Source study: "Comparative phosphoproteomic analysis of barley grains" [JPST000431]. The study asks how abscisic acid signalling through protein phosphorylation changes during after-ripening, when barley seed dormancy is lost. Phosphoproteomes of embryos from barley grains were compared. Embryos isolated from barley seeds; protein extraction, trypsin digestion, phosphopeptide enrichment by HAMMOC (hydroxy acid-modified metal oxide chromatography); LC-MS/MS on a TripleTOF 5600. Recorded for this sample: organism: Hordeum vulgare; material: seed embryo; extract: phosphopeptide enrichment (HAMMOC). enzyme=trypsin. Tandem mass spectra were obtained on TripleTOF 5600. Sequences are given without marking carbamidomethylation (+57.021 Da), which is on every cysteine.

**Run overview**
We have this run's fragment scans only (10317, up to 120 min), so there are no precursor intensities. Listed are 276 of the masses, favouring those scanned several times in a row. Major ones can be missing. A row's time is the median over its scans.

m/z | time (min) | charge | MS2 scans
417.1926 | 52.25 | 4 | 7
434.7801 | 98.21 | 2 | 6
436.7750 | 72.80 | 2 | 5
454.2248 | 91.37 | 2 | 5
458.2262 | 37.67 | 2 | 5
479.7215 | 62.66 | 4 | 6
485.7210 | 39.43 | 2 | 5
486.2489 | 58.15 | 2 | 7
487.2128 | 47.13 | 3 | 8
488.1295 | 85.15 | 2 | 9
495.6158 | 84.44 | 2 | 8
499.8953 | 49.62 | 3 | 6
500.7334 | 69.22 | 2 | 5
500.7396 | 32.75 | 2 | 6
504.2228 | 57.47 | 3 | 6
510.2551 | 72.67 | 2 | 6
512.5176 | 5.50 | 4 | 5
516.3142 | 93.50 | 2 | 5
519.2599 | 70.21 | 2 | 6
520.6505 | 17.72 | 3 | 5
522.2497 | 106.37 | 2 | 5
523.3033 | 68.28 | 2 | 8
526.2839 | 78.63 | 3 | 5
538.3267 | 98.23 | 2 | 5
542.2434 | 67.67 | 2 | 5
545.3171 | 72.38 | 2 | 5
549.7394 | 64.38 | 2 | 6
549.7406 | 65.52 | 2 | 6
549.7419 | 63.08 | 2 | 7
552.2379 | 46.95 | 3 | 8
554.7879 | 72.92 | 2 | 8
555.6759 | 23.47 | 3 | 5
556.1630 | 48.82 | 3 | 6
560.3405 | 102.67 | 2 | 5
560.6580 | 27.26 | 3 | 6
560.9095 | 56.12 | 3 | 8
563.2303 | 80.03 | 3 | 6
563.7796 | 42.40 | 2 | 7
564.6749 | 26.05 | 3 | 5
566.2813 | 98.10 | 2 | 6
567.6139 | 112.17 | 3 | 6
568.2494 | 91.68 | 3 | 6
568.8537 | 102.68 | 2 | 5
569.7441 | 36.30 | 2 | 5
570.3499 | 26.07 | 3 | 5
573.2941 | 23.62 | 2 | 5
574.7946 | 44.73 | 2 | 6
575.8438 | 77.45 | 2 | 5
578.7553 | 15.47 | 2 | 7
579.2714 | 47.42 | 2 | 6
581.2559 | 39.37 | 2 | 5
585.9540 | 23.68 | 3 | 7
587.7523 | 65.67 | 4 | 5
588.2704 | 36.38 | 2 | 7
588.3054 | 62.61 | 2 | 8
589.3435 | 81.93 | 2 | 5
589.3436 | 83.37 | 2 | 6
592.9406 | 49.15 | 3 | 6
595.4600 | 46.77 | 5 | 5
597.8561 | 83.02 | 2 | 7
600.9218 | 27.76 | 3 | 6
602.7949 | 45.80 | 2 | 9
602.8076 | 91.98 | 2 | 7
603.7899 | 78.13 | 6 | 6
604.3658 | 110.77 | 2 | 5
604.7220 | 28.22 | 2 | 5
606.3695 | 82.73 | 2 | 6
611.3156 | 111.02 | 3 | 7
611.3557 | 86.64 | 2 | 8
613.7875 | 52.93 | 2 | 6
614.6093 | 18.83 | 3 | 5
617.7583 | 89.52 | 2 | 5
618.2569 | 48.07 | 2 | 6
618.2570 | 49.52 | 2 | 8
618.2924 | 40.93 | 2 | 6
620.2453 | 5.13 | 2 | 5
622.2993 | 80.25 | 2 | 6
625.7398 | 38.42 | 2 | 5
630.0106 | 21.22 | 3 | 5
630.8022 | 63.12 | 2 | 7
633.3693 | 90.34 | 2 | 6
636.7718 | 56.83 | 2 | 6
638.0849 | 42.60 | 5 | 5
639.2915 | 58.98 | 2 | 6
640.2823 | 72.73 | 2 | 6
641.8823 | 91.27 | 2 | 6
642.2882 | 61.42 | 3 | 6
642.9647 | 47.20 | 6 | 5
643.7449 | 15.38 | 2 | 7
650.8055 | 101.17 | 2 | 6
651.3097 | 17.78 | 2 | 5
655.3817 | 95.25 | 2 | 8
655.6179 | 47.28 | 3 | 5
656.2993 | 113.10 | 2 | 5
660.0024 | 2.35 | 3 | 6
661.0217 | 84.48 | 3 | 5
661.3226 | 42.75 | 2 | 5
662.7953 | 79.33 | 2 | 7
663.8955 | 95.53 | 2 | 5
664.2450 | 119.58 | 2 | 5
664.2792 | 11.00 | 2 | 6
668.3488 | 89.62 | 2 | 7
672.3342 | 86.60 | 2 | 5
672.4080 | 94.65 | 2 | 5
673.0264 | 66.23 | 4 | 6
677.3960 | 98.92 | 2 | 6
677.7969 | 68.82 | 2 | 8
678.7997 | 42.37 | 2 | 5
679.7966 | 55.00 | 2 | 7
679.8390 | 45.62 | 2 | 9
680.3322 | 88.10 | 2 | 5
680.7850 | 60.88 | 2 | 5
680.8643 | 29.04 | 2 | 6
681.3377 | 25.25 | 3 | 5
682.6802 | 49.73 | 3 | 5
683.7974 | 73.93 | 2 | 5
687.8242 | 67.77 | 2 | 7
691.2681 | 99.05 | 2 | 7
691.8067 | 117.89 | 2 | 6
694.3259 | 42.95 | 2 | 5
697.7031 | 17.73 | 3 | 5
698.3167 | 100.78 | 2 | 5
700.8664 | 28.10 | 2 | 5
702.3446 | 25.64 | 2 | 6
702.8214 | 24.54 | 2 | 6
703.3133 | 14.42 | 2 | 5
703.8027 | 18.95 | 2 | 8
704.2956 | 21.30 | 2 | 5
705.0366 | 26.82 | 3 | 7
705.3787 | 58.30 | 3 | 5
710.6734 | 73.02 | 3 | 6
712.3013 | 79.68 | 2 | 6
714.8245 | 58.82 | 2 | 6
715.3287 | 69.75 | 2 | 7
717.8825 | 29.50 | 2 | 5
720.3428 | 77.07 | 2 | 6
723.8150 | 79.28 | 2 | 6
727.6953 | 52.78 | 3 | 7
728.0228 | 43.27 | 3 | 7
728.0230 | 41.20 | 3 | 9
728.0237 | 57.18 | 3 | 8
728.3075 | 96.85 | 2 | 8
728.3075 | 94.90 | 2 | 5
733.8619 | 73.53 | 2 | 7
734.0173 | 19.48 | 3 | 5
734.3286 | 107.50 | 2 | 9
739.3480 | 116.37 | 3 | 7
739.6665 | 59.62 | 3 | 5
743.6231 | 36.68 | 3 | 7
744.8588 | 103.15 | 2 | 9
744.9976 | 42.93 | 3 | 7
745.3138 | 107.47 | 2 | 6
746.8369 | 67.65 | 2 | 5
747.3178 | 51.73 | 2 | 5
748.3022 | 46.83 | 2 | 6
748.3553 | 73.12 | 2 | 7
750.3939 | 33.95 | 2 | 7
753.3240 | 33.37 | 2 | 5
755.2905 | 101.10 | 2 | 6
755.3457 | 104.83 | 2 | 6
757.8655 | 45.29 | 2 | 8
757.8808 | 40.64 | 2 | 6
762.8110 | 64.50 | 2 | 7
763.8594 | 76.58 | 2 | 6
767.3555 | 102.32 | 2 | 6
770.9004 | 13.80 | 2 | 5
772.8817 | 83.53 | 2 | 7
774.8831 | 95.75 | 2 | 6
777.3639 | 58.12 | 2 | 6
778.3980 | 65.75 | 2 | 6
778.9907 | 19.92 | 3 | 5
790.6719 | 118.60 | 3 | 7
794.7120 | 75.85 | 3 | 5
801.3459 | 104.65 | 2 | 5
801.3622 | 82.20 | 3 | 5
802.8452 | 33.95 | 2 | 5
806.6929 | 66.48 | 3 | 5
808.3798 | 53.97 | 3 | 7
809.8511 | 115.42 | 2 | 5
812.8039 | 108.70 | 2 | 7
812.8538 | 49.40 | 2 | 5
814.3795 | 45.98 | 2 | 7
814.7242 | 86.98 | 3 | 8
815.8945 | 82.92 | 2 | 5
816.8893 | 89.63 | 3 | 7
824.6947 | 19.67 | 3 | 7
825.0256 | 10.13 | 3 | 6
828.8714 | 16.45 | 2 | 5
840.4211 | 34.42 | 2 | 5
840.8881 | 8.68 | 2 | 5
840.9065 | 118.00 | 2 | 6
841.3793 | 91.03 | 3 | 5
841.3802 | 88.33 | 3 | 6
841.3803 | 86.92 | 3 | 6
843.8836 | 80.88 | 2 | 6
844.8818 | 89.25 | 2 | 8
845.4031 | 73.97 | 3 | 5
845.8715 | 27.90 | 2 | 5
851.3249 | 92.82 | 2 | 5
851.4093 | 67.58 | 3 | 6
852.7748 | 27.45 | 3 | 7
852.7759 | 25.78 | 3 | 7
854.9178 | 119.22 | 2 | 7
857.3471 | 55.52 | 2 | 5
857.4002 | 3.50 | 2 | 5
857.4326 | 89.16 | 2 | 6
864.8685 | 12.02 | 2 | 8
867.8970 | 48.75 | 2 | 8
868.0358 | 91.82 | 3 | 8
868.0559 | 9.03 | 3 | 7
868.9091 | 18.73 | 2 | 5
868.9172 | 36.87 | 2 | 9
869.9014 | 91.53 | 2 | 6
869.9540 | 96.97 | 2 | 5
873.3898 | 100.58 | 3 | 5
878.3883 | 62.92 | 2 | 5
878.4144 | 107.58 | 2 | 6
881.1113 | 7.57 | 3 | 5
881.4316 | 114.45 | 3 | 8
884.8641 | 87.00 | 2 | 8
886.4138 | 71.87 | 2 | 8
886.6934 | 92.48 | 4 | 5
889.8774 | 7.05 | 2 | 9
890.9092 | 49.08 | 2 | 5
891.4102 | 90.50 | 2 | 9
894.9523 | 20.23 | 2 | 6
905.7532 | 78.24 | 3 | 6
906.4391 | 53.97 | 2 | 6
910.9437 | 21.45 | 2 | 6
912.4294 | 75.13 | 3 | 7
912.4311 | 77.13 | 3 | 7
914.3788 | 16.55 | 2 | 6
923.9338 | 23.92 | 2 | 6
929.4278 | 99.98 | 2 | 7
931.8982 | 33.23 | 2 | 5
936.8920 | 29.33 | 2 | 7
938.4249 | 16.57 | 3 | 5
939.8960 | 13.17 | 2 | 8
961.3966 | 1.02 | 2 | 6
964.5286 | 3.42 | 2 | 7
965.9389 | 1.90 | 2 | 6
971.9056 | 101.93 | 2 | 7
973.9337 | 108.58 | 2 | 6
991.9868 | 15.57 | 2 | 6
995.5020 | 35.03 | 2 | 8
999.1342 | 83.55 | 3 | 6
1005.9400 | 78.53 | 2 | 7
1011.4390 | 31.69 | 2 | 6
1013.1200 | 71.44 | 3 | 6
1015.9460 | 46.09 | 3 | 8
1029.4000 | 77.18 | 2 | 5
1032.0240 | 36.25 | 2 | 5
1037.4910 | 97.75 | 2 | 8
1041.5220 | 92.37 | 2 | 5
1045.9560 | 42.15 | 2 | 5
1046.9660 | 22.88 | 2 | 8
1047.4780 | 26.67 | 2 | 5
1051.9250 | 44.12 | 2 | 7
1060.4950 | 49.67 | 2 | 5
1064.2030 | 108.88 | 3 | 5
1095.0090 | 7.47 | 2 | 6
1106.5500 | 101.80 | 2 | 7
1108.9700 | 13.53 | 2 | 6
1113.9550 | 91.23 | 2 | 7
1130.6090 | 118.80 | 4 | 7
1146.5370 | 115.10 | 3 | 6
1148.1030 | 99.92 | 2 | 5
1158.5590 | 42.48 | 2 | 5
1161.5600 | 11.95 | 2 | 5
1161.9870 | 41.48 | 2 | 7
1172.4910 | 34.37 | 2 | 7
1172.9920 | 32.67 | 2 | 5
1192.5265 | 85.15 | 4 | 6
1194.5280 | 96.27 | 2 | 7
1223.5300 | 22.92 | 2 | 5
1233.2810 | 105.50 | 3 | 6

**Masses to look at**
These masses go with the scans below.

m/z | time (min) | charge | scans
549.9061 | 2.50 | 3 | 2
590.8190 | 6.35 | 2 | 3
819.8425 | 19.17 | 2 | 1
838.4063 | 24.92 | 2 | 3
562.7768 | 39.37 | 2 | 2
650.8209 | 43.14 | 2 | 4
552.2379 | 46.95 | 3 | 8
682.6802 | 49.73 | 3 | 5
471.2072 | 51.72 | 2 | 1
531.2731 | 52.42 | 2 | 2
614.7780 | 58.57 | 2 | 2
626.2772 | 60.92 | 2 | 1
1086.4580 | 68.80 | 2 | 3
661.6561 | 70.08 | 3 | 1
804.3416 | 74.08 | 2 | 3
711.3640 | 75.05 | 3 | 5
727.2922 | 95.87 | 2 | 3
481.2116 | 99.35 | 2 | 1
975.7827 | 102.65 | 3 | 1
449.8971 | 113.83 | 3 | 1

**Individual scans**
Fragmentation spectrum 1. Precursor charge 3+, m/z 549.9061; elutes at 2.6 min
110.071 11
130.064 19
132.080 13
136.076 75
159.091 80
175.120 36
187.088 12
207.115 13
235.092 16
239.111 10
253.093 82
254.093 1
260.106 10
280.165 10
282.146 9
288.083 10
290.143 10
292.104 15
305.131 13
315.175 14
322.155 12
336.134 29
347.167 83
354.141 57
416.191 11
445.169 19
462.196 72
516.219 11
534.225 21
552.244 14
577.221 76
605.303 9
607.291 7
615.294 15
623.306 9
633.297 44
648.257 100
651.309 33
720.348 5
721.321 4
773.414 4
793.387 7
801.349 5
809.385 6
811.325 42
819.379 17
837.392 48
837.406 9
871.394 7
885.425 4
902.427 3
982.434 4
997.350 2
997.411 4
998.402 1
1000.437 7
Suggested sequence: DHTPTVWYADN[Deamidated]GDR, probability 0.99
Ion assignments:
mz,ion
110.071,Imm-H
136.076,Imm-Y
159.091,Imm-W
175.120,y(1)
253.093,b(2)
288.083,int DN[Deamidated]G
290.143,y(2)
336.134,b(3)-H2O
347.167,y(3)
354.141,b(3)
445.169,y(4)-NH3
462.196,y(4)
534.225,b(5)-H2O
552.244,b(5)
577.221,y(5)
633.297,b(6)-H2O
648.257,y(6)
651.309,b(6)
811.325,y(7)
819.379,b(7)-H2O
837.392,b(7)
982.434,b(8)-H2O
997.411,y(8)
1000.437,b(8)

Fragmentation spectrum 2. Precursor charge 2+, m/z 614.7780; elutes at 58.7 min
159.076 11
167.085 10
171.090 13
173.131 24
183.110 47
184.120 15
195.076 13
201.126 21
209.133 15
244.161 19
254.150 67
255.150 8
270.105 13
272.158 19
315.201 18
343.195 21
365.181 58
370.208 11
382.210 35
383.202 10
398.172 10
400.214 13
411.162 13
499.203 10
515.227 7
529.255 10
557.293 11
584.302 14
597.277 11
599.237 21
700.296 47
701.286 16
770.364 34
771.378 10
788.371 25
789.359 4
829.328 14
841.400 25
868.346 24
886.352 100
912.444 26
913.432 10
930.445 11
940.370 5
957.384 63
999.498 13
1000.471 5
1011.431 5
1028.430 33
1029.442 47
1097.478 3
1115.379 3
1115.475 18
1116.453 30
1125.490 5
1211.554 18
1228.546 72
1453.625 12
Suggested sequence: LSAAGETTSS[Phospho]PK, probability 0.95
Ion assignments:
mz,ion
159.076,int SA
173.131,a(2)
183.110,b(2)-H2O
201.126,b(2)
244.161,y(2)
254.150,b(3)-H2O
272.158,b(3)
315.201,a(4)
343.195,b(4)
382.210,b(5)-H2O
400.214,b(5)
411.162,y(3)
529.255,b(6)
599.237,y(5)
700.296,y(6)
788.371,y(8)-H3PO4
829.328,y(7)
868.346,y(8)-H2O
886.352,y(8)
930.445,y(10)-H3PO4
940.370,y(9)-NH3
957.384,y(9)
1028.430,y(10)
1115.475,y(11)

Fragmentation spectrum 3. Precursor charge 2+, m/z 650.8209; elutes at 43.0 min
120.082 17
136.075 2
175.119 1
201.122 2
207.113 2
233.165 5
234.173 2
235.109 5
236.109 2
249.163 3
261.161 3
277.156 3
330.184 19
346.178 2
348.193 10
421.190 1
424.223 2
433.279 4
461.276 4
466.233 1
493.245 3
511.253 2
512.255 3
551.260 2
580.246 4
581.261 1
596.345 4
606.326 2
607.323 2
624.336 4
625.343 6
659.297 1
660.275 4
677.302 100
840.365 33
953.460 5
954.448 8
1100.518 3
Suggested sequence: LSFLYPSCTGR, probability 0.99
Ion assignments:
mz,ion
120.082,Imm-F
136.075,Imm-Y
175.119,y(1)
201.122,b(2)
207.113,int SF-CO
233.165,int FL-CO
235.109,int SF
261.161,int FL
277.156,int LY
330.184,b(3)-H2O
348.193,b(3)
424.223,int FLY
433.279,a(4)
461.276,b(4)
511.253,int SFLY
580.246,y(5)
596.345,a(5)
606.326,b(5)-H2O
624.336,b(5)
659.297,y(6)-H2O
660.275,y(6)-NH3
677.302,y(6)
840.365,y(7)
953.460,y(8)
1100.518,y(9)

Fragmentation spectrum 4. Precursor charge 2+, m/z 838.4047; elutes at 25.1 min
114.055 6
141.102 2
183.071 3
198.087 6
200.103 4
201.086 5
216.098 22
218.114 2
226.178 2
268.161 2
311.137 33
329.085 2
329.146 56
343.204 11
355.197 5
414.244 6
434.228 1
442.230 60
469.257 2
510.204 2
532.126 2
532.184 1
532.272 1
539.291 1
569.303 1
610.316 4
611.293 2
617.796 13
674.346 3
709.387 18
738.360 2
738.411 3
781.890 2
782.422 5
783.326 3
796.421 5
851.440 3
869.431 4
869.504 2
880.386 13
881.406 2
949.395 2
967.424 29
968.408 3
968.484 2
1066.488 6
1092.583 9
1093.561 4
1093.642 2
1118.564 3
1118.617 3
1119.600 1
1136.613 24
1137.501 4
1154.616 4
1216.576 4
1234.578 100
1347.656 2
Suggested sequence: [Acetyl]-ASQIPAVSPATTS[Phospho]PAR, probability 0.95
Ion assignments:
mz,ion
114.055,b(1)
198.087,int SQ-H2O
201.086,b(2)
216.098,int SQ
311.137,b(3)-H2O
329.146,b(3)
343.204,y(3)
355.197,int PAVS
442.230,b(4)
510.204,y(4)
539.291,b(5)
610.316,b(6)
617.796,y(12)^2
674.346,y(13)^2
709.387,b(7)
738.360,y(14)^2
781.890,y(15)^2
782.422,y(8)-H3PO4
783.326,y(7)
796.421,b(8)
869.431,y(9)-H3PO4
880.386,y(8)
949.395,y(9)-H2O
967.424,y(9)
1066.488,y(10)
1136.613,y(12)-H3PO4
1216.576,y(12)-H2O
1234.578,y(12)
1347.656,y(13)

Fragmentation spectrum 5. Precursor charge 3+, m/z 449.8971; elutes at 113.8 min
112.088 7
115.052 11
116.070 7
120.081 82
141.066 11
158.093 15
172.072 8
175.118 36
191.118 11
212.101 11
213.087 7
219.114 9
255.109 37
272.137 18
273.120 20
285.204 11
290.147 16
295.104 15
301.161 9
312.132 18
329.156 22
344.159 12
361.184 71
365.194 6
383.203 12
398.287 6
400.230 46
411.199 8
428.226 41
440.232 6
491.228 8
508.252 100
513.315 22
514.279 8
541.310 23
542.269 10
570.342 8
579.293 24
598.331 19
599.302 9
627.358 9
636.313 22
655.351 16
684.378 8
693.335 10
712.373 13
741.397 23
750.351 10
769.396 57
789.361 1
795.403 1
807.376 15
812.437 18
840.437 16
Suggested sequence: DRGVLGGGGAFADR, probability 0.99
Ion assignments:
mz,ion
112.088,Imm-R-NH3
115.052,int GG
120.081,Imm-F
158.093,y(1)-NH3
172.072,int GGG
175.118,y(1)
191.118,int AF-CO
219.114,int AF
255.109,b(2)-NH3
272.137,b(2)
273.120,y(2)-NH3
290.147,y(2)
301.161,a(3)
312.132,b(3)-NH3
329.156,b(3)
344.159,y(3)-NH3
361.184,y(3)
400.230,a(4)
411.199,b(4)-NH3
428.226,b(4)
491.228,y(4)-NH3
508.252,y(4)
513.315,a(5)
541.310,b(5)
579.293,y(5)
598.331,b(6)
627.358,a(7)
636.313,y(6)
655.351,b(7)
684.378,a(8)
693.335,y(7)
712.373,b(8)
741.397,a(9)
750.351,y(8)
769.396,b(9)
789.361,y(9)-H2O
807.376,y(9)
812.437,a(10)
840.437,b(10)

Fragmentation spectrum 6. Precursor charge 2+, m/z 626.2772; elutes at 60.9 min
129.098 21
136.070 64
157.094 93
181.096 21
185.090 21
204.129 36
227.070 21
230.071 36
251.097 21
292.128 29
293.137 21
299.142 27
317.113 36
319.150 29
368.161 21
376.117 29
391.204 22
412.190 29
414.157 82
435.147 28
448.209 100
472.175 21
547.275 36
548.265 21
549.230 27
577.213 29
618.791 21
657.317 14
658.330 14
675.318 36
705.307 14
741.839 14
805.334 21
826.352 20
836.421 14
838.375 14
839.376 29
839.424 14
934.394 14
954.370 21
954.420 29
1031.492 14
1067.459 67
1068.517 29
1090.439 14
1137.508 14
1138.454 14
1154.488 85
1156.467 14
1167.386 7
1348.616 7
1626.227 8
Suggested sequence: PSNDYQVEDGK, probability 0.99
Ion assignments:
mz,ion
157.094,a(2)
185.090,b(2)
204.129,y(2)
414.157,b(4)
448.209,y(4)
547.275,y(5)
549.230,a(5)
577.213,b(5)
657.317,y(6)-H2O
675.318,y(6)
838.375,y(7)
1067.459,y(9)
1154.488,y(10)

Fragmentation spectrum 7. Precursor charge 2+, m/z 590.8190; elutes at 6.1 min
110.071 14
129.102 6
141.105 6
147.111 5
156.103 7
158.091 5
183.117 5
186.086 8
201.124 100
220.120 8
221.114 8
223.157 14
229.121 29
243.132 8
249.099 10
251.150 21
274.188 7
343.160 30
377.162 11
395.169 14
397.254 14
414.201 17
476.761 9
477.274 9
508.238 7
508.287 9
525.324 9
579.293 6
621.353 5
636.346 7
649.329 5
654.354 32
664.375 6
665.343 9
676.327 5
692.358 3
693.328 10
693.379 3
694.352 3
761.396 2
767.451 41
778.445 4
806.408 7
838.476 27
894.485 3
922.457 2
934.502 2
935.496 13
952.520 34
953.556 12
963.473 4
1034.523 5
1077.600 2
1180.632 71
Suggested sequence: DINALEQHIK, probability 0.99
Ion assignments:
mz,ion
110.071,Imm-H
129.102,y(1)-H2O
147.111,y(1)
158.091,int NA-CO
186.086,int NA
201.124,a(2)
223.157,int HI-CO
229.121,b(2)
243.132,int LE
251.150,int HI
343.160,b(3)
395.169,int EQH
397.254,y(3)
414.201,b(4)
476.761,y(8)^2
508.287,y(4)-NH3
525.324,y(4)
636.346,y(5)-H2O
654.354,y(5)
767.451,y(6)
838.476,y(7)
934.502,y(8)-H2O
935.496,y(8)-NH3
952.520,y(8)
1034.523,b(9)
1180.632,precursor

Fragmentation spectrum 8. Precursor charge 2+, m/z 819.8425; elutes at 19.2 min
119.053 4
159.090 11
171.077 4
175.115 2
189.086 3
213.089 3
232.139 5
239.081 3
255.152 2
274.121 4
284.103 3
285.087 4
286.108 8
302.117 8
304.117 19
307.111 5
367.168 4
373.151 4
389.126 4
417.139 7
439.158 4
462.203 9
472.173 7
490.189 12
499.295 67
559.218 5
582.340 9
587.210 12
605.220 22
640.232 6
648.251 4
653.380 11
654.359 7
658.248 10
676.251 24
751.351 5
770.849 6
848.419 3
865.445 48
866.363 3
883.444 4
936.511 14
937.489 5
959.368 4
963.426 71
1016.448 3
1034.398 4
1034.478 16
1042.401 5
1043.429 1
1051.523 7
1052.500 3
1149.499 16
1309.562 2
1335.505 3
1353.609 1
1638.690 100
Suggested sequence: TSDWDAPDAT[Phospho]PGIGR, probability 0.99
Ion assignments:
mz,ion
159.090,Imm-W
171.077,b(2)-H2O
175.115,y(1)
189.086,b(2)
232.139,y(2)
286.108,b(3)-H2O
304.117,b(3)
367.168,y(7)-H2O^2
373.151,int WDA
417.139,int DWD
472.173,b(4)-H2O
490.189,b(4)
499.295,y(5)
582.340,y(6)-H3PO4
587.210,b(5)-H2O
605.220,b(5)
653.380,y(7)-H3PO4
658.248,b(6)-H2O
676.251,b(6)
751.351,y(7)
770.849,precursor-H3PO4^2
865.445,y(9)-H3PO4
866.363,y(8)
959.368,b(9)
963.426,y(9)
1016.448,y(10)-H2O
1034.478,y(10)
1042.401,b(10)-H3PO4
1051.523,y(11)-H3PO4
1149.499,y(11)
1309.562,b(13)-H3PO4

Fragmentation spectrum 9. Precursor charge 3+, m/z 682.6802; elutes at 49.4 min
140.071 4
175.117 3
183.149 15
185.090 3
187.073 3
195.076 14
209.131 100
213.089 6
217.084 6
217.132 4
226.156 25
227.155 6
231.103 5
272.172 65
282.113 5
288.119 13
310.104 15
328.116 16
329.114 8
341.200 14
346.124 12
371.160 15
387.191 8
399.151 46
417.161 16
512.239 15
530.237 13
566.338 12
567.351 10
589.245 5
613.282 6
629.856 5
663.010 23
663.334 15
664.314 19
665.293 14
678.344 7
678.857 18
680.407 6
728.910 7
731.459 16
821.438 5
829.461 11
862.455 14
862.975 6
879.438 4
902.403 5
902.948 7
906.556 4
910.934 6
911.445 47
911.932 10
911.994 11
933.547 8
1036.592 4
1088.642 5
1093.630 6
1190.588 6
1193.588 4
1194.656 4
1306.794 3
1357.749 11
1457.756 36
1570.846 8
Suggested sequence: no confident match

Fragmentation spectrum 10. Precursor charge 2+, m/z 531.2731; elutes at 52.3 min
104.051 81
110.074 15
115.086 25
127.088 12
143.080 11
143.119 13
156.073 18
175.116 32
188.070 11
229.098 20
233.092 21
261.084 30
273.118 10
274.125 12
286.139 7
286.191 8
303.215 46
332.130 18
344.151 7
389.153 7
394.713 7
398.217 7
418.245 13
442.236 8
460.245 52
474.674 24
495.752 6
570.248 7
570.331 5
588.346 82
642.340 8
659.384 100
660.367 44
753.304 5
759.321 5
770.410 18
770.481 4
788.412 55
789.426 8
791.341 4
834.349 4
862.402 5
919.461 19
Suggested sequence: AAMEAGIDRK, probability 0.99
Ion assignments:
mz,ion
104.051,Imm-M
115.086,a(2)
143.080,b(2)
274.125,b(3)
286.139,int GID
286.191,y(2)-NH3
303.215,y(2)
394.713,y(7)^2
418.245,y(3)
442.236,int GIDR
460.245,y(8)^2
495.752,y(9)^2
570.331,y(5)-H2O
588.346,y(5)
659.384,y(6)
759.321,b(8)
770.410,y(7)-H2O
788.412,y(7)
919.461,y(8)

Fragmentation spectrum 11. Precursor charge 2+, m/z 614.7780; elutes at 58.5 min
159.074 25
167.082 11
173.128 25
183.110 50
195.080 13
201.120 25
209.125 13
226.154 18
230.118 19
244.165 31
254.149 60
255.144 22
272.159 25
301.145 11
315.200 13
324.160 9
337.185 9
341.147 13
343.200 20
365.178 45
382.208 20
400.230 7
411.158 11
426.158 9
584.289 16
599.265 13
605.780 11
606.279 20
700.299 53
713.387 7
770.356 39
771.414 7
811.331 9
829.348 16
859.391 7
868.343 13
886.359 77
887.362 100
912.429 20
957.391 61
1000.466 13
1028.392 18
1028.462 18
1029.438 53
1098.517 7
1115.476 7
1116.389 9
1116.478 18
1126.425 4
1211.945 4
The same precursor as scan 2 and at about the same time. The peaks in common include scan 2's b(3), b(4), y(2), y(3), y(6), y(8), y(9) and y(11).
Suggested sequence: LSAAGETTSS[Phospho]PK, probability 0.90; alternatively LSAAGETTS[Phospho]SPK, probability 0.10
The fragments leave the site open.
Ion assignments, taking the likeliest candidate:
mz,ion
173.128,a(2)
183.110,b(2)-H2O
201.120,b(2)
226.154,y(2)-H2O
244.165,y(2)
254.149,b(3)-H2O
272.159,b(3)
315.200,a(4)
343.200,b(4)
382.208,b(5)-H2O
411.158,y(3)
605.780,precursor-H2O^2
700.299,y(6)
811.331,y(7)-H2O
829.348,y(7)
868.343,y(8)-H2O
886.359,y(8)
957.391,y(9)
1115.476,y(11)

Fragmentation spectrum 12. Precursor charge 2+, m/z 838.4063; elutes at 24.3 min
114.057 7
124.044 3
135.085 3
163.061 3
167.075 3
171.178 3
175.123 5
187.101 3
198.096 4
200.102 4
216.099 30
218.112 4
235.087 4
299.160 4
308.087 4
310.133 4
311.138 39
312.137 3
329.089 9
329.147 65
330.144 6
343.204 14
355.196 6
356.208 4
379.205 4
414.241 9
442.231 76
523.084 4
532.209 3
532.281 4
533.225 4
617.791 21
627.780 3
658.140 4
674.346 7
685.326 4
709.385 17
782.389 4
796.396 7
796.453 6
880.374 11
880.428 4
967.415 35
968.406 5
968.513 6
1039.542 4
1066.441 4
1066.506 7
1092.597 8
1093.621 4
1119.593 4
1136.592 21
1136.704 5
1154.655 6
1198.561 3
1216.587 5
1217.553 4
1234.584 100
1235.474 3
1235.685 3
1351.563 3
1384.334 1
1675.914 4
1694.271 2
Suggested sequence: [Acetyl]-ASQIPAVSPATTS[Phospho]PAR, probability 0.50; alternatively [Acetyl]-ASQIPAVS[Phospho]PATTSPAR, probability 0.30; alternatively [Acetyl]-ASQIPAVSPATT[Phospho]SPAR, probability 0.05
The fragments leave the site open.
Ion assignments, taking the likeliest candidate:
mz,ion
114.057,b(1)
216.099,int SQ
311.138,b(3)-H2O
329.147,b(3)
343.204,y(3)
355.196,int PAVS
442.231,b(4)
617.791,y(12)^2
674.346,y(13)^2
709.385,b(7)
967.415,y(9)
968.513,y(10)-H3PO4
1039.542,y(11)-H3PO4
1066.506,y(10)
1136.592,y(12)-H3PO4
1216.587,y(12)-H2O
1217.553,y(12)-NH3
1234.584,y(12)

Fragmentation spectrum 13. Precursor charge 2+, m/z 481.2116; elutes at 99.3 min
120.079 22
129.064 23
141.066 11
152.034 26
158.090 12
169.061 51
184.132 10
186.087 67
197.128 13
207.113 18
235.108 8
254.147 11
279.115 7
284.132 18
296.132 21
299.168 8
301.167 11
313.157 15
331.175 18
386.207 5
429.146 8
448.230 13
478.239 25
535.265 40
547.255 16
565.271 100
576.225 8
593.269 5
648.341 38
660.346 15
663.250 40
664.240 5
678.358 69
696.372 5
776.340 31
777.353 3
Suggested sequence: GQLSFSS[Phospho]R, probability 0.55; alternatively GQLSFS[Phospho]SR, probability 0.45
The fragments leave the site open.
Ion assignments, taking the likeliest candidate:
mz,ion
120.079,Imm-F
158.090,a(2)
169.061,b(2)-NH3
186.087,b(2)
207.113,int SF-CO
235.108,int SF
299.168,b(3)
331.175,y(3)-H3PO4
386.207,b(4)
429.146,y(3)
478.239,y(4)-H3PO4
565.271,y(5)-H3PO4
576.225,y(4)
663.250,y(5)
678.358,y(6)-H3PO4
776.340,y(6)

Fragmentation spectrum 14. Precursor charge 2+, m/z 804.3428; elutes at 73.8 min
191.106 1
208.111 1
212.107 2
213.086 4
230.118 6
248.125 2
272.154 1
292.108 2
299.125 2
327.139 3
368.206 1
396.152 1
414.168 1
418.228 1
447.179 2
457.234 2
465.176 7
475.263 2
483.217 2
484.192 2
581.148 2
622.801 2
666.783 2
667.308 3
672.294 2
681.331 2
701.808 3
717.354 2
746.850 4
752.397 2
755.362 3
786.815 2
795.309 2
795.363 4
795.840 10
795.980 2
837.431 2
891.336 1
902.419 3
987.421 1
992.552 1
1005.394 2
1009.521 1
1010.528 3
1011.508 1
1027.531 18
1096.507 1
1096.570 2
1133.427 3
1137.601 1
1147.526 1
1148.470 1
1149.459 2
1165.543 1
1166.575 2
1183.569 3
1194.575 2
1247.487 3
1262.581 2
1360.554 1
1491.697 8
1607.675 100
Suggested sequence: DPNSS[Phospho]PGRGGQGGIGTA, probability 0.95
Ion assignments:
mz,ion
191.106,y(2)
213.086,b(2)
248.125,y(3)
368.206,int PGRG
396.152,b(4)-H2O
414.168,b(4)
418.228,y(5)
457.234,y(6)-H2O
717.354,y(9)
755.362,precursor-H3PO4^2
795.840,precursor-NH3^2
891.336,b(8)
1005.394,b(10)
1009.521,y(12)-H2O
1027.531,y(12)
1096.570,y(13)-H3PO4
1133.427,b(11)
1183.569,y(14)-H3PO4
1247.487,b(13)
1262.581,b(14)-H3PO4
1360.554,b(14)
1607.675,precursor

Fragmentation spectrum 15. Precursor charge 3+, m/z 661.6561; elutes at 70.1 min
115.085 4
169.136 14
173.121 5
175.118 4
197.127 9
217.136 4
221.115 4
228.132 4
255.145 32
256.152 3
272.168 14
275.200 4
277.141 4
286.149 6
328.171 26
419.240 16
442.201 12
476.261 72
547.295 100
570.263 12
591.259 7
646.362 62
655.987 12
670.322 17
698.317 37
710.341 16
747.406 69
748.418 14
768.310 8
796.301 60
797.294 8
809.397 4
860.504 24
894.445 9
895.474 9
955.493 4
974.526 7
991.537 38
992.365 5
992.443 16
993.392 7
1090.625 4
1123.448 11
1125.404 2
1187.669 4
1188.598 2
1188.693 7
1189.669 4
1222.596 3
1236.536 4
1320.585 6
Suggested sequence: RES[Phospho]SQQPVMLTVAGFPR, probability 0.50; alternatively RESS[Phospho]QQPVMLTVAGFPR, probability 0.45
The fragments leave the site open.
Ion assignments, taking the likeliest candidate:
mz,ion
175.118,y(1)
197.127,int PV
228.132,int VAG
255.145,y(2)-NH3
272.168,y(2)
286.149,b(2)
419.240,y(3)
442.201,b(4)-H3PO4
476.261,y(4)
547.295,y(5)
570.263,b(5)-H3PO4
646.362,y(6)
655.987,precursor-NH3^3
698.317,b(6)-H3PO4
747.406,y(7)
796.301,b(6)
860.504,y(8)
894.445,b(8)-H3PO4
974.526,y(9)-NH3
991.537,y(9)
1090.625,y(10)
1123.448,b(9)
1187.669,y(11)
1236.536,b(10)
1320.585,b(11)-NH3

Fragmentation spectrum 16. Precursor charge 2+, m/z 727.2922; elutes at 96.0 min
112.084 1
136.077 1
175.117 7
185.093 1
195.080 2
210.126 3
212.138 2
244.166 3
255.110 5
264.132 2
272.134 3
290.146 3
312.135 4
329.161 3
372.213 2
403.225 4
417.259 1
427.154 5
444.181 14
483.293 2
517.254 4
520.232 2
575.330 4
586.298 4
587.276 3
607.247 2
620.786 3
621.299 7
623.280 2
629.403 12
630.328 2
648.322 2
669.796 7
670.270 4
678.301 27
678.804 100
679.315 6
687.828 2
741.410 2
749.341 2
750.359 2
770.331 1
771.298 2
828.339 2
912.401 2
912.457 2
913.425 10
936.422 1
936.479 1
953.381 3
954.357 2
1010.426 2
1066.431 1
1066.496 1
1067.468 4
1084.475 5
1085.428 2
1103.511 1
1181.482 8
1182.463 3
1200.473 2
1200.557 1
Suggested sequence: DRGDYYGGS[Phospho]LDR, probability 0.99
Ion assignments:
mz,ion
136.077,Imm-Y
175.117,y(1)
255.110,b(2)-NH3
272.134,b(2)
290.146,y(2)
312.135,b(3)-NH3
329.161,b(3)
403.225,y(3)
427.154,b(4)-NH3
444.181,b(4)
586.298,y(6)-H3PO4
607.247,b(5)
620.786,y(11)-H3PO4^2
678.301,precursor-H3PO4^2
953.381,b(9)-H3PO4
1084.475,y(10)-H3PO4
1181.482,b(11)-H3PO4
1182.463,y(10)

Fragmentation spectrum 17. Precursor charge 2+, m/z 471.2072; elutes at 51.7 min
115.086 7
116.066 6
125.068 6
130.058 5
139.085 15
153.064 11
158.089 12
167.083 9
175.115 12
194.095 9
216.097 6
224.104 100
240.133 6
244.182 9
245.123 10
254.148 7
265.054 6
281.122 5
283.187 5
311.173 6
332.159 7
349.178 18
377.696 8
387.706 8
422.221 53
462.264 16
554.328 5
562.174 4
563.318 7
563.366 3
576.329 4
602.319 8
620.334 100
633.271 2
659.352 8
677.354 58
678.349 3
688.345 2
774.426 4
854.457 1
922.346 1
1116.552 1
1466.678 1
Suggested sequence: S[Phospho]PGGTLSSR, probability 0.99
Ion assignments:
mz,ion
158.089,y(1)-NH3
167.083,b(2)-H3PO4
175.115,y(1)
216.097,int GGT
224.104,b(3)-H3PO4
245.123,y(2)-NH3
265.054,b(2)
281.122,b(4)-H3PO4
332.159,y(3)-NH3
349.178,y(3)
387.706,y(8)^2
422.221,precursor-H3PO4^2
462.264,y(4)
563.318,y(5)
602.319,y(6)-H2O
620.334,y(6)
659.352,y(7)-H2O
677.354,y(7)

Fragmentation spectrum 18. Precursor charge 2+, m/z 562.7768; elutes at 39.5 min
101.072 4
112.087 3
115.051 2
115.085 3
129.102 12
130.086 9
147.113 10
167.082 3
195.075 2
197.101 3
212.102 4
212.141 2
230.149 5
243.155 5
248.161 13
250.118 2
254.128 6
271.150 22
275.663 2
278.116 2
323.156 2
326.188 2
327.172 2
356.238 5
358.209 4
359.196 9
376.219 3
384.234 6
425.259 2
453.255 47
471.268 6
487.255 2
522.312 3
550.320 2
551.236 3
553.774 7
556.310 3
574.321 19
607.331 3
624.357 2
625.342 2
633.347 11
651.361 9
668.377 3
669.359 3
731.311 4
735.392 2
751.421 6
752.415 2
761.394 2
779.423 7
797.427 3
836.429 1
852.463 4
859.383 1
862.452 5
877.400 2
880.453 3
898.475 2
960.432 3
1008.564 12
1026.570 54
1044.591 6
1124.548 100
Suggested sequence: GGRLS[Phospho]PTQTK, probability 0.99
Ion assignments:
mz,ion
101.072,Imm-Q
112.087,Imm-R-NH3
115.051,b(2)
129.102,y(1)-H2O
130.086,y(1)-NH3
147.113,y(1)
230.149,y(2)-H2O
243.155,a(3)
248.161,y(2)
254.128,b(3)-NH3
271.150,b(3)
275.663,b(6)-H3PO4^2
326.188,b(7)-H3PO4^2
358.209,y(3)-H2O
359.196,y(3)-NH3
376.219,y(3)
384.234,b(4)
453.255,b(5)-H3PO4
550.320,b(6)-H3PO4
551.236,b(5)
553.774,precursor-H2O^2
556.310,y(5)-H2O
574.321,y(5)
651.361,b(7)-H3PO4
779.423,b(8)-H3PO4
859.383,b(8)-H2O
877.400,b(8)
880.453,b(9)-H3PO4
960.432,b(9)-H2O
1124.548,precursor

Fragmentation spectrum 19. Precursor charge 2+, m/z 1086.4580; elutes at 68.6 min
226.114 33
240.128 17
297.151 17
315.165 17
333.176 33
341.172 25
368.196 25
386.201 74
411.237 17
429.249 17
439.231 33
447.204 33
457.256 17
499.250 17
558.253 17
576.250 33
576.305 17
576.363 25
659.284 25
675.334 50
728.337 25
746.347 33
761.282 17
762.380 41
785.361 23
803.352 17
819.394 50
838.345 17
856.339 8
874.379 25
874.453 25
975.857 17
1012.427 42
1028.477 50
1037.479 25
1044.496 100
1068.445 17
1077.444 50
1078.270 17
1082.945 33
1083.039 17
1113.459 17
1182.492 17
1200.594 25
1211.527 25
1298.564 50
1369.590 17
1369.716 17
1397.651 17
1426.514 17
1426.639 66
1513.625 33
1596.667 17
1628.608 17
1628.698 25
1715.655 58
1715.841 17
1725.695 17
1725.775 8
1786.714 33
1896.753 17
Suggested sequence: ATAAAASDSGASS[Phospho]PQGSVEGGGEK, probability 0.80; alternatively ATAAAASDSGAS[Phospho]SPQGSVEGGGEK, probability 0.15
The fragments leave the site open.
Ion assignments, taking the likeliest candidate:
mz,ion
297.151,b(4)-H2O
315.165,b(4)
333.176,y(3)
368.196,b(5)-H2O
386.201,b(5)
439.231,b(6)-H2O
558.253,y(6)-H2O
675.334,y(7)
803.352,b(10)
819.394,y(9)
874.379,b(11)
1037.479,precursor-H3PO4^2
1044.496,y(11)
1077.444,precursor-H2O^2
1369.590,y(14)
1513.625,y(16)
1596.667,b(18)
1715.655,y(18)
1725.695,b(19)
1786.714,y(19)
1896.753,b(22)

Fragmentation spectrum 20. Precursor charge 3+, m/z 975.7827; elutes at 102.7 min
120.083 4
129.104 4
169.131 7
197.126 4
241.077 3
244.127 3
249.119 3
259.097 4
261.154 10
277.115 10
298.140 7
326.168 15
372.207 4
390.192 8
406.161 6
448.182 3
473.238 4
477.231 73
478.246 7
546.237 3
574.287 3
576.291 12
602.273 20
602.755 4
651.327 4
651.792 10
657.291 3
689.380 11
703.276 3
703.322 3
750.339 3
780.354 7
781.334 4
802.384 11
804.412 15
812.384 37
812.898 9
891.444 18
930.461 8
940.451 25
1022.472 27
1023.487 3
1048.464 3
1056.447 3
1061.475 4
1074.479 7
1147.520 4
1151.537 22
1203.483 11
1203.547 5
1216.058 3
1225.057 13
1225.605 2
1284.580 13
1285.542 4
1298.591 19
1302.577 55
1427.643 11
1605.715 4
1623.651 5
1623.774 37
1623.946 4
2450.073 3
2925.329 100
Suggested sequence: ENEKPAEFEEVPVEFEMSDLVSENK, probability 0.99
Ion assignments:
mz,ion
120.083,Imm-F
129.104,y(1)-H2O
244.127,y(2)-NH3
261.154,y(2)
298.140,int PAE
390.192,y(3)
406.161,int EFE
473.238,int PVEF
477.231,y(4)
576.291,y(5)
602.273,b(10)^2
651.792,b(11)^2
689.380,y(6)
780.354,b(7)-H2O
781.334,b(7)-NH3
804.412,y(7)
812.384,y(14)^2
891.444,y(8)
1022.472,y(9)
1056.447,b(9)-H2O
1061.475,b(18)^2
1074.479,b(9)
1151.537,y(10)
1216.058,b(21)-H2O^2
1225.057,b(21)^2
1284.580,b(11)-H2O
1285.542,b(11)-NH3
1298.591,y(11)
1302.577,b(11)
1427.643,y(12)
1605.715,y(14)-H2O
1623.774,y(14)
2925.329,precursor

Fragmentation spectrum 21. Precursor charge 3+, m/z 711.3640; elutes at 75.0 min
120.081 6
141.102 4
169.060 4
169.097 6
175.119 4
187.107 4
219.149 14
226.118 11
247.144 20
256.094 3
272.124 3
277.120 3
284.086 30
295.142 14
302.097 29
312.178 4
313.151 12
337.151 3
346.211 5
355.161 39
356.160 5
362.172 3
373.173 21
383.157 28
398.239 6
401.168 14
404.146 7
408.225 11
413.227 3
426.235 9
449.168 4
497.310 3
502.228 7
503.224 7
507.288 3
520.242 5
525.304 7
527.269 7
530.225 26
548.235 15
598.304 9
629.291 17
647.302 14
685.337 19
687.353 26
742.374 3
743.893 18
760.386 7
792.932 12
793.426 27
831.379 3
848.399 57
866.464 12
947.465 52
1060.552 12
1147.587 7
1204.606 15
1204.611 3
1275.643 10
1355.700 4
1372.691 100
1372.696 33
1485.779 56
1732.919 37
Suggested sequence: EGDVFVIPAGSIVYSANTHR, probability 0.99
Ion assignments:
mz,ion
120.081,Imm-F
141.102,int PA-CO
169.060,b(2)-H2O
169.097,int PA
175.119,y(1)
219.149,int VF-CO
226.118,int PAG
247.144,int VF
272.124,int GDV
284.086,b(3)-H2O
302.097,b(3)
312.178,y(2)
313.151,int PAGS
346.211,int VFV
362.172,int DVF
373.173,a(4)
383.157,b(4)-H2O
401.168,b(4)
413.227,y(3)
426.235,int PAGSI
520.242,a(5)
525.304,int PAGSIV
527.269,y(4)
530.225,b(5)-H2O
548.235,b(5)
598.304,y(5)
629.291,b(6)-H2O
647.302,b(6)
685.337,y(6)
742.374,b(7)-H2O
760.386,b(7)
792.932,y(15)^2
831.379,y(7)-NH3
848.399,y(7)
866.464,y(16)^2
947.465,y(8)
1060.552,y(9)
1147.587,y(10)
1204.606,y(11)
1275.643,y(12)
1372.696,y(13)
1485.779,y(14)

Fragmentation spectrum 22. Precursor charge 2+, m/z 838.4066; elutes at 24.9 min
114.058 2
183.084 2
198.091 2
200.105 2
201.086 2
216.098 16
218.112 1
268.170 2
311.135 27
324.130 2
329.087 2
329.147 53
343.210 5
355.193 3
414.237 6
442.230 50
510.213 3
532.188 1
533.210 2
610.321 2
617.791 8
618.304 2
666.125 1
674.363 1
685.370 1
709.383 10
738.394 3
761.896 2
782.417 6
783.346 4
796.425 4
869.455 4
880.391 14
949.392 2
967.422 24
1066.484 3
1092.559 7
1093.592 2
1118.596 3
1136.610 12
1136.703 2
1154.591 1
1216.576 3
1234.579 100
The same precursor as scan 4 and at about the same time. Recurring here: scan 4's b(8), y(3), y(4), y(8), y(9), y(10), y(12) and y(12)^2.
Suggested sequence: [Acetyl]-ASQIPAVSPATTS[Phospho]PAR, probability 0.95
Ion assignments:
mz,ion
201.086,b(2)
216.098,int SQ
311.135,b(3)-H2O
329.147,b(3)
343.210,y(3)
414.237,a(4)
442.230,b(4)
510.213,y(4)
610.321,b(6)
617.791,y(12)^2
685.370,y(7)-H3PO4
709.383,b(7)
782.417,y(8)-H3PO4
783.346,y(7)
796.425,b(8)
869.455,y(9)-H3PO4
880.391,y(8)
967.422,y(9)
1066.484,y(10)
1136.610,y(12)-H3PO4
1216.576,y(12)-H2O
1234.579,y(12)

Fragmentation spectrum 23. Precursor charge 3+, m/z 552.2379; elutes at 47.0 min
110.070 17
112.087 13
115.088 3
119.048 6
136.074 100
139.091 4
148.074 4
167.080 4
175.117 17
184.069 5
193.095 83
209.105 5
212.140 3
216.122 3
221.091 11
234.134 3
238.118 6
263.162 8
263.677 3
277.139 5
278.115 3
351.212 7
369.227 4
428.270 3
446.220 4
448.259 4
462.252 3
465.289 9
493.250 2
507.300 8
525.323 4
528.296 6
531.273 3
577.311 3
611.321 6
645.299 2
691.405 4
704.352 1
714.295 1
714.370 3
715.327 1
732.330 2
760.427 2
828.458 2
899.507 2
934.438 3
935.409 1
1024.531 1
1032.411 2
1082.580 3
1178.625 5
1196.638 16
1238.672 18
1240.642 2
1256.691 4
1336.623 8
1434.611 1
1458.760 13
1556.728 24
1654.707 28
Suggested sequence: GYGGS[Phospho]PAHRS[Phospho]PPRR, probability 0.99
Ion assignments:
mz,ion
110.070,Imm-H
112.087,Imm-R-NH3
136.074,Imm-Y
175.117,y(1)
193.095,a(2)
221.091,b(2)
263.162,y(4)^2
278.115,b(3)
351.212,int PPR
428.270,y(3)
462.252,int PAHR
493.250,y(7)^2
525.323,y(4)
528.296,y(9)-H3PO4^2
1032.411,b(10)-H3PO4
1336.623,y(12)-H3PO4
1434.611,y(12)

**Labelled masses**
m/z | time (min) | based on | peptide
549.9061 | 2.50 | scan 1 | DHTPTVWYADN[Deamidated]GDR
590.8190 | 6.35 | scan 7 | DINALEQHIK
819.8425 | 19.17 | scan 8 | TSDWDAPDAT[Phospho]PGIGR
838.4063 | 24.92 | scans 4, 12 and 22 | [Acetyl]-ASQIPAVSPATTS[Phospho]PAR
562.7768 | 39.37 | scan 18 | GGRLS[Phospho]PTQTK
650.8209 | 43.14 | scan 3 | LSFLYPSCTGR
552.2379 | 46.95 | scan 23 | GYGGS[Phospho]PAHRS[Phospho]PPRR
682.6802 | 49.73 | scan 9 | unknown
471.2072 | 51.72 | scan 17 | S[Phospho]PGGTLSSR
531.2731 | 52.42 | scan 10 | AAMEAGIDRK
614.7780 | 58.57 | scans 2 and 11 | LSAAGETTSS[Phospho]PK
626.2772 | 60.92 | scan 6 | PSNDYQVEDGK
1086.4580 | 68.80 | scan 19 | ATAAAASDSGASS[Phospho]PQGSVEGGGEK (site uncertain)
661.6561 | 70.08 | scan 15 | RES[Phospho]SQQPVMLTVAGFPR (site uncertain)
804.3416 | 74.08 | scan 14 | DPNSS[Phospho]PGRGGQGGIGTA
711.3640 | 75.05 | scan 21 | EGDVFVIPAGSIVYSANTHR
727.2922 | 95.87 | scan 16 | DRGDYYGGS[Phospho]LDR
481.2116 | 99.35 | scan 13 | GQLSFSS[Phospho]R (site uncertain)
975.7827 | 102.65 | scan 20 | ENEKPAEFEEVPVEFEMSDLVSENK
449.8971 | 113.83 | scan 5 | DRGVLGGGGAFADR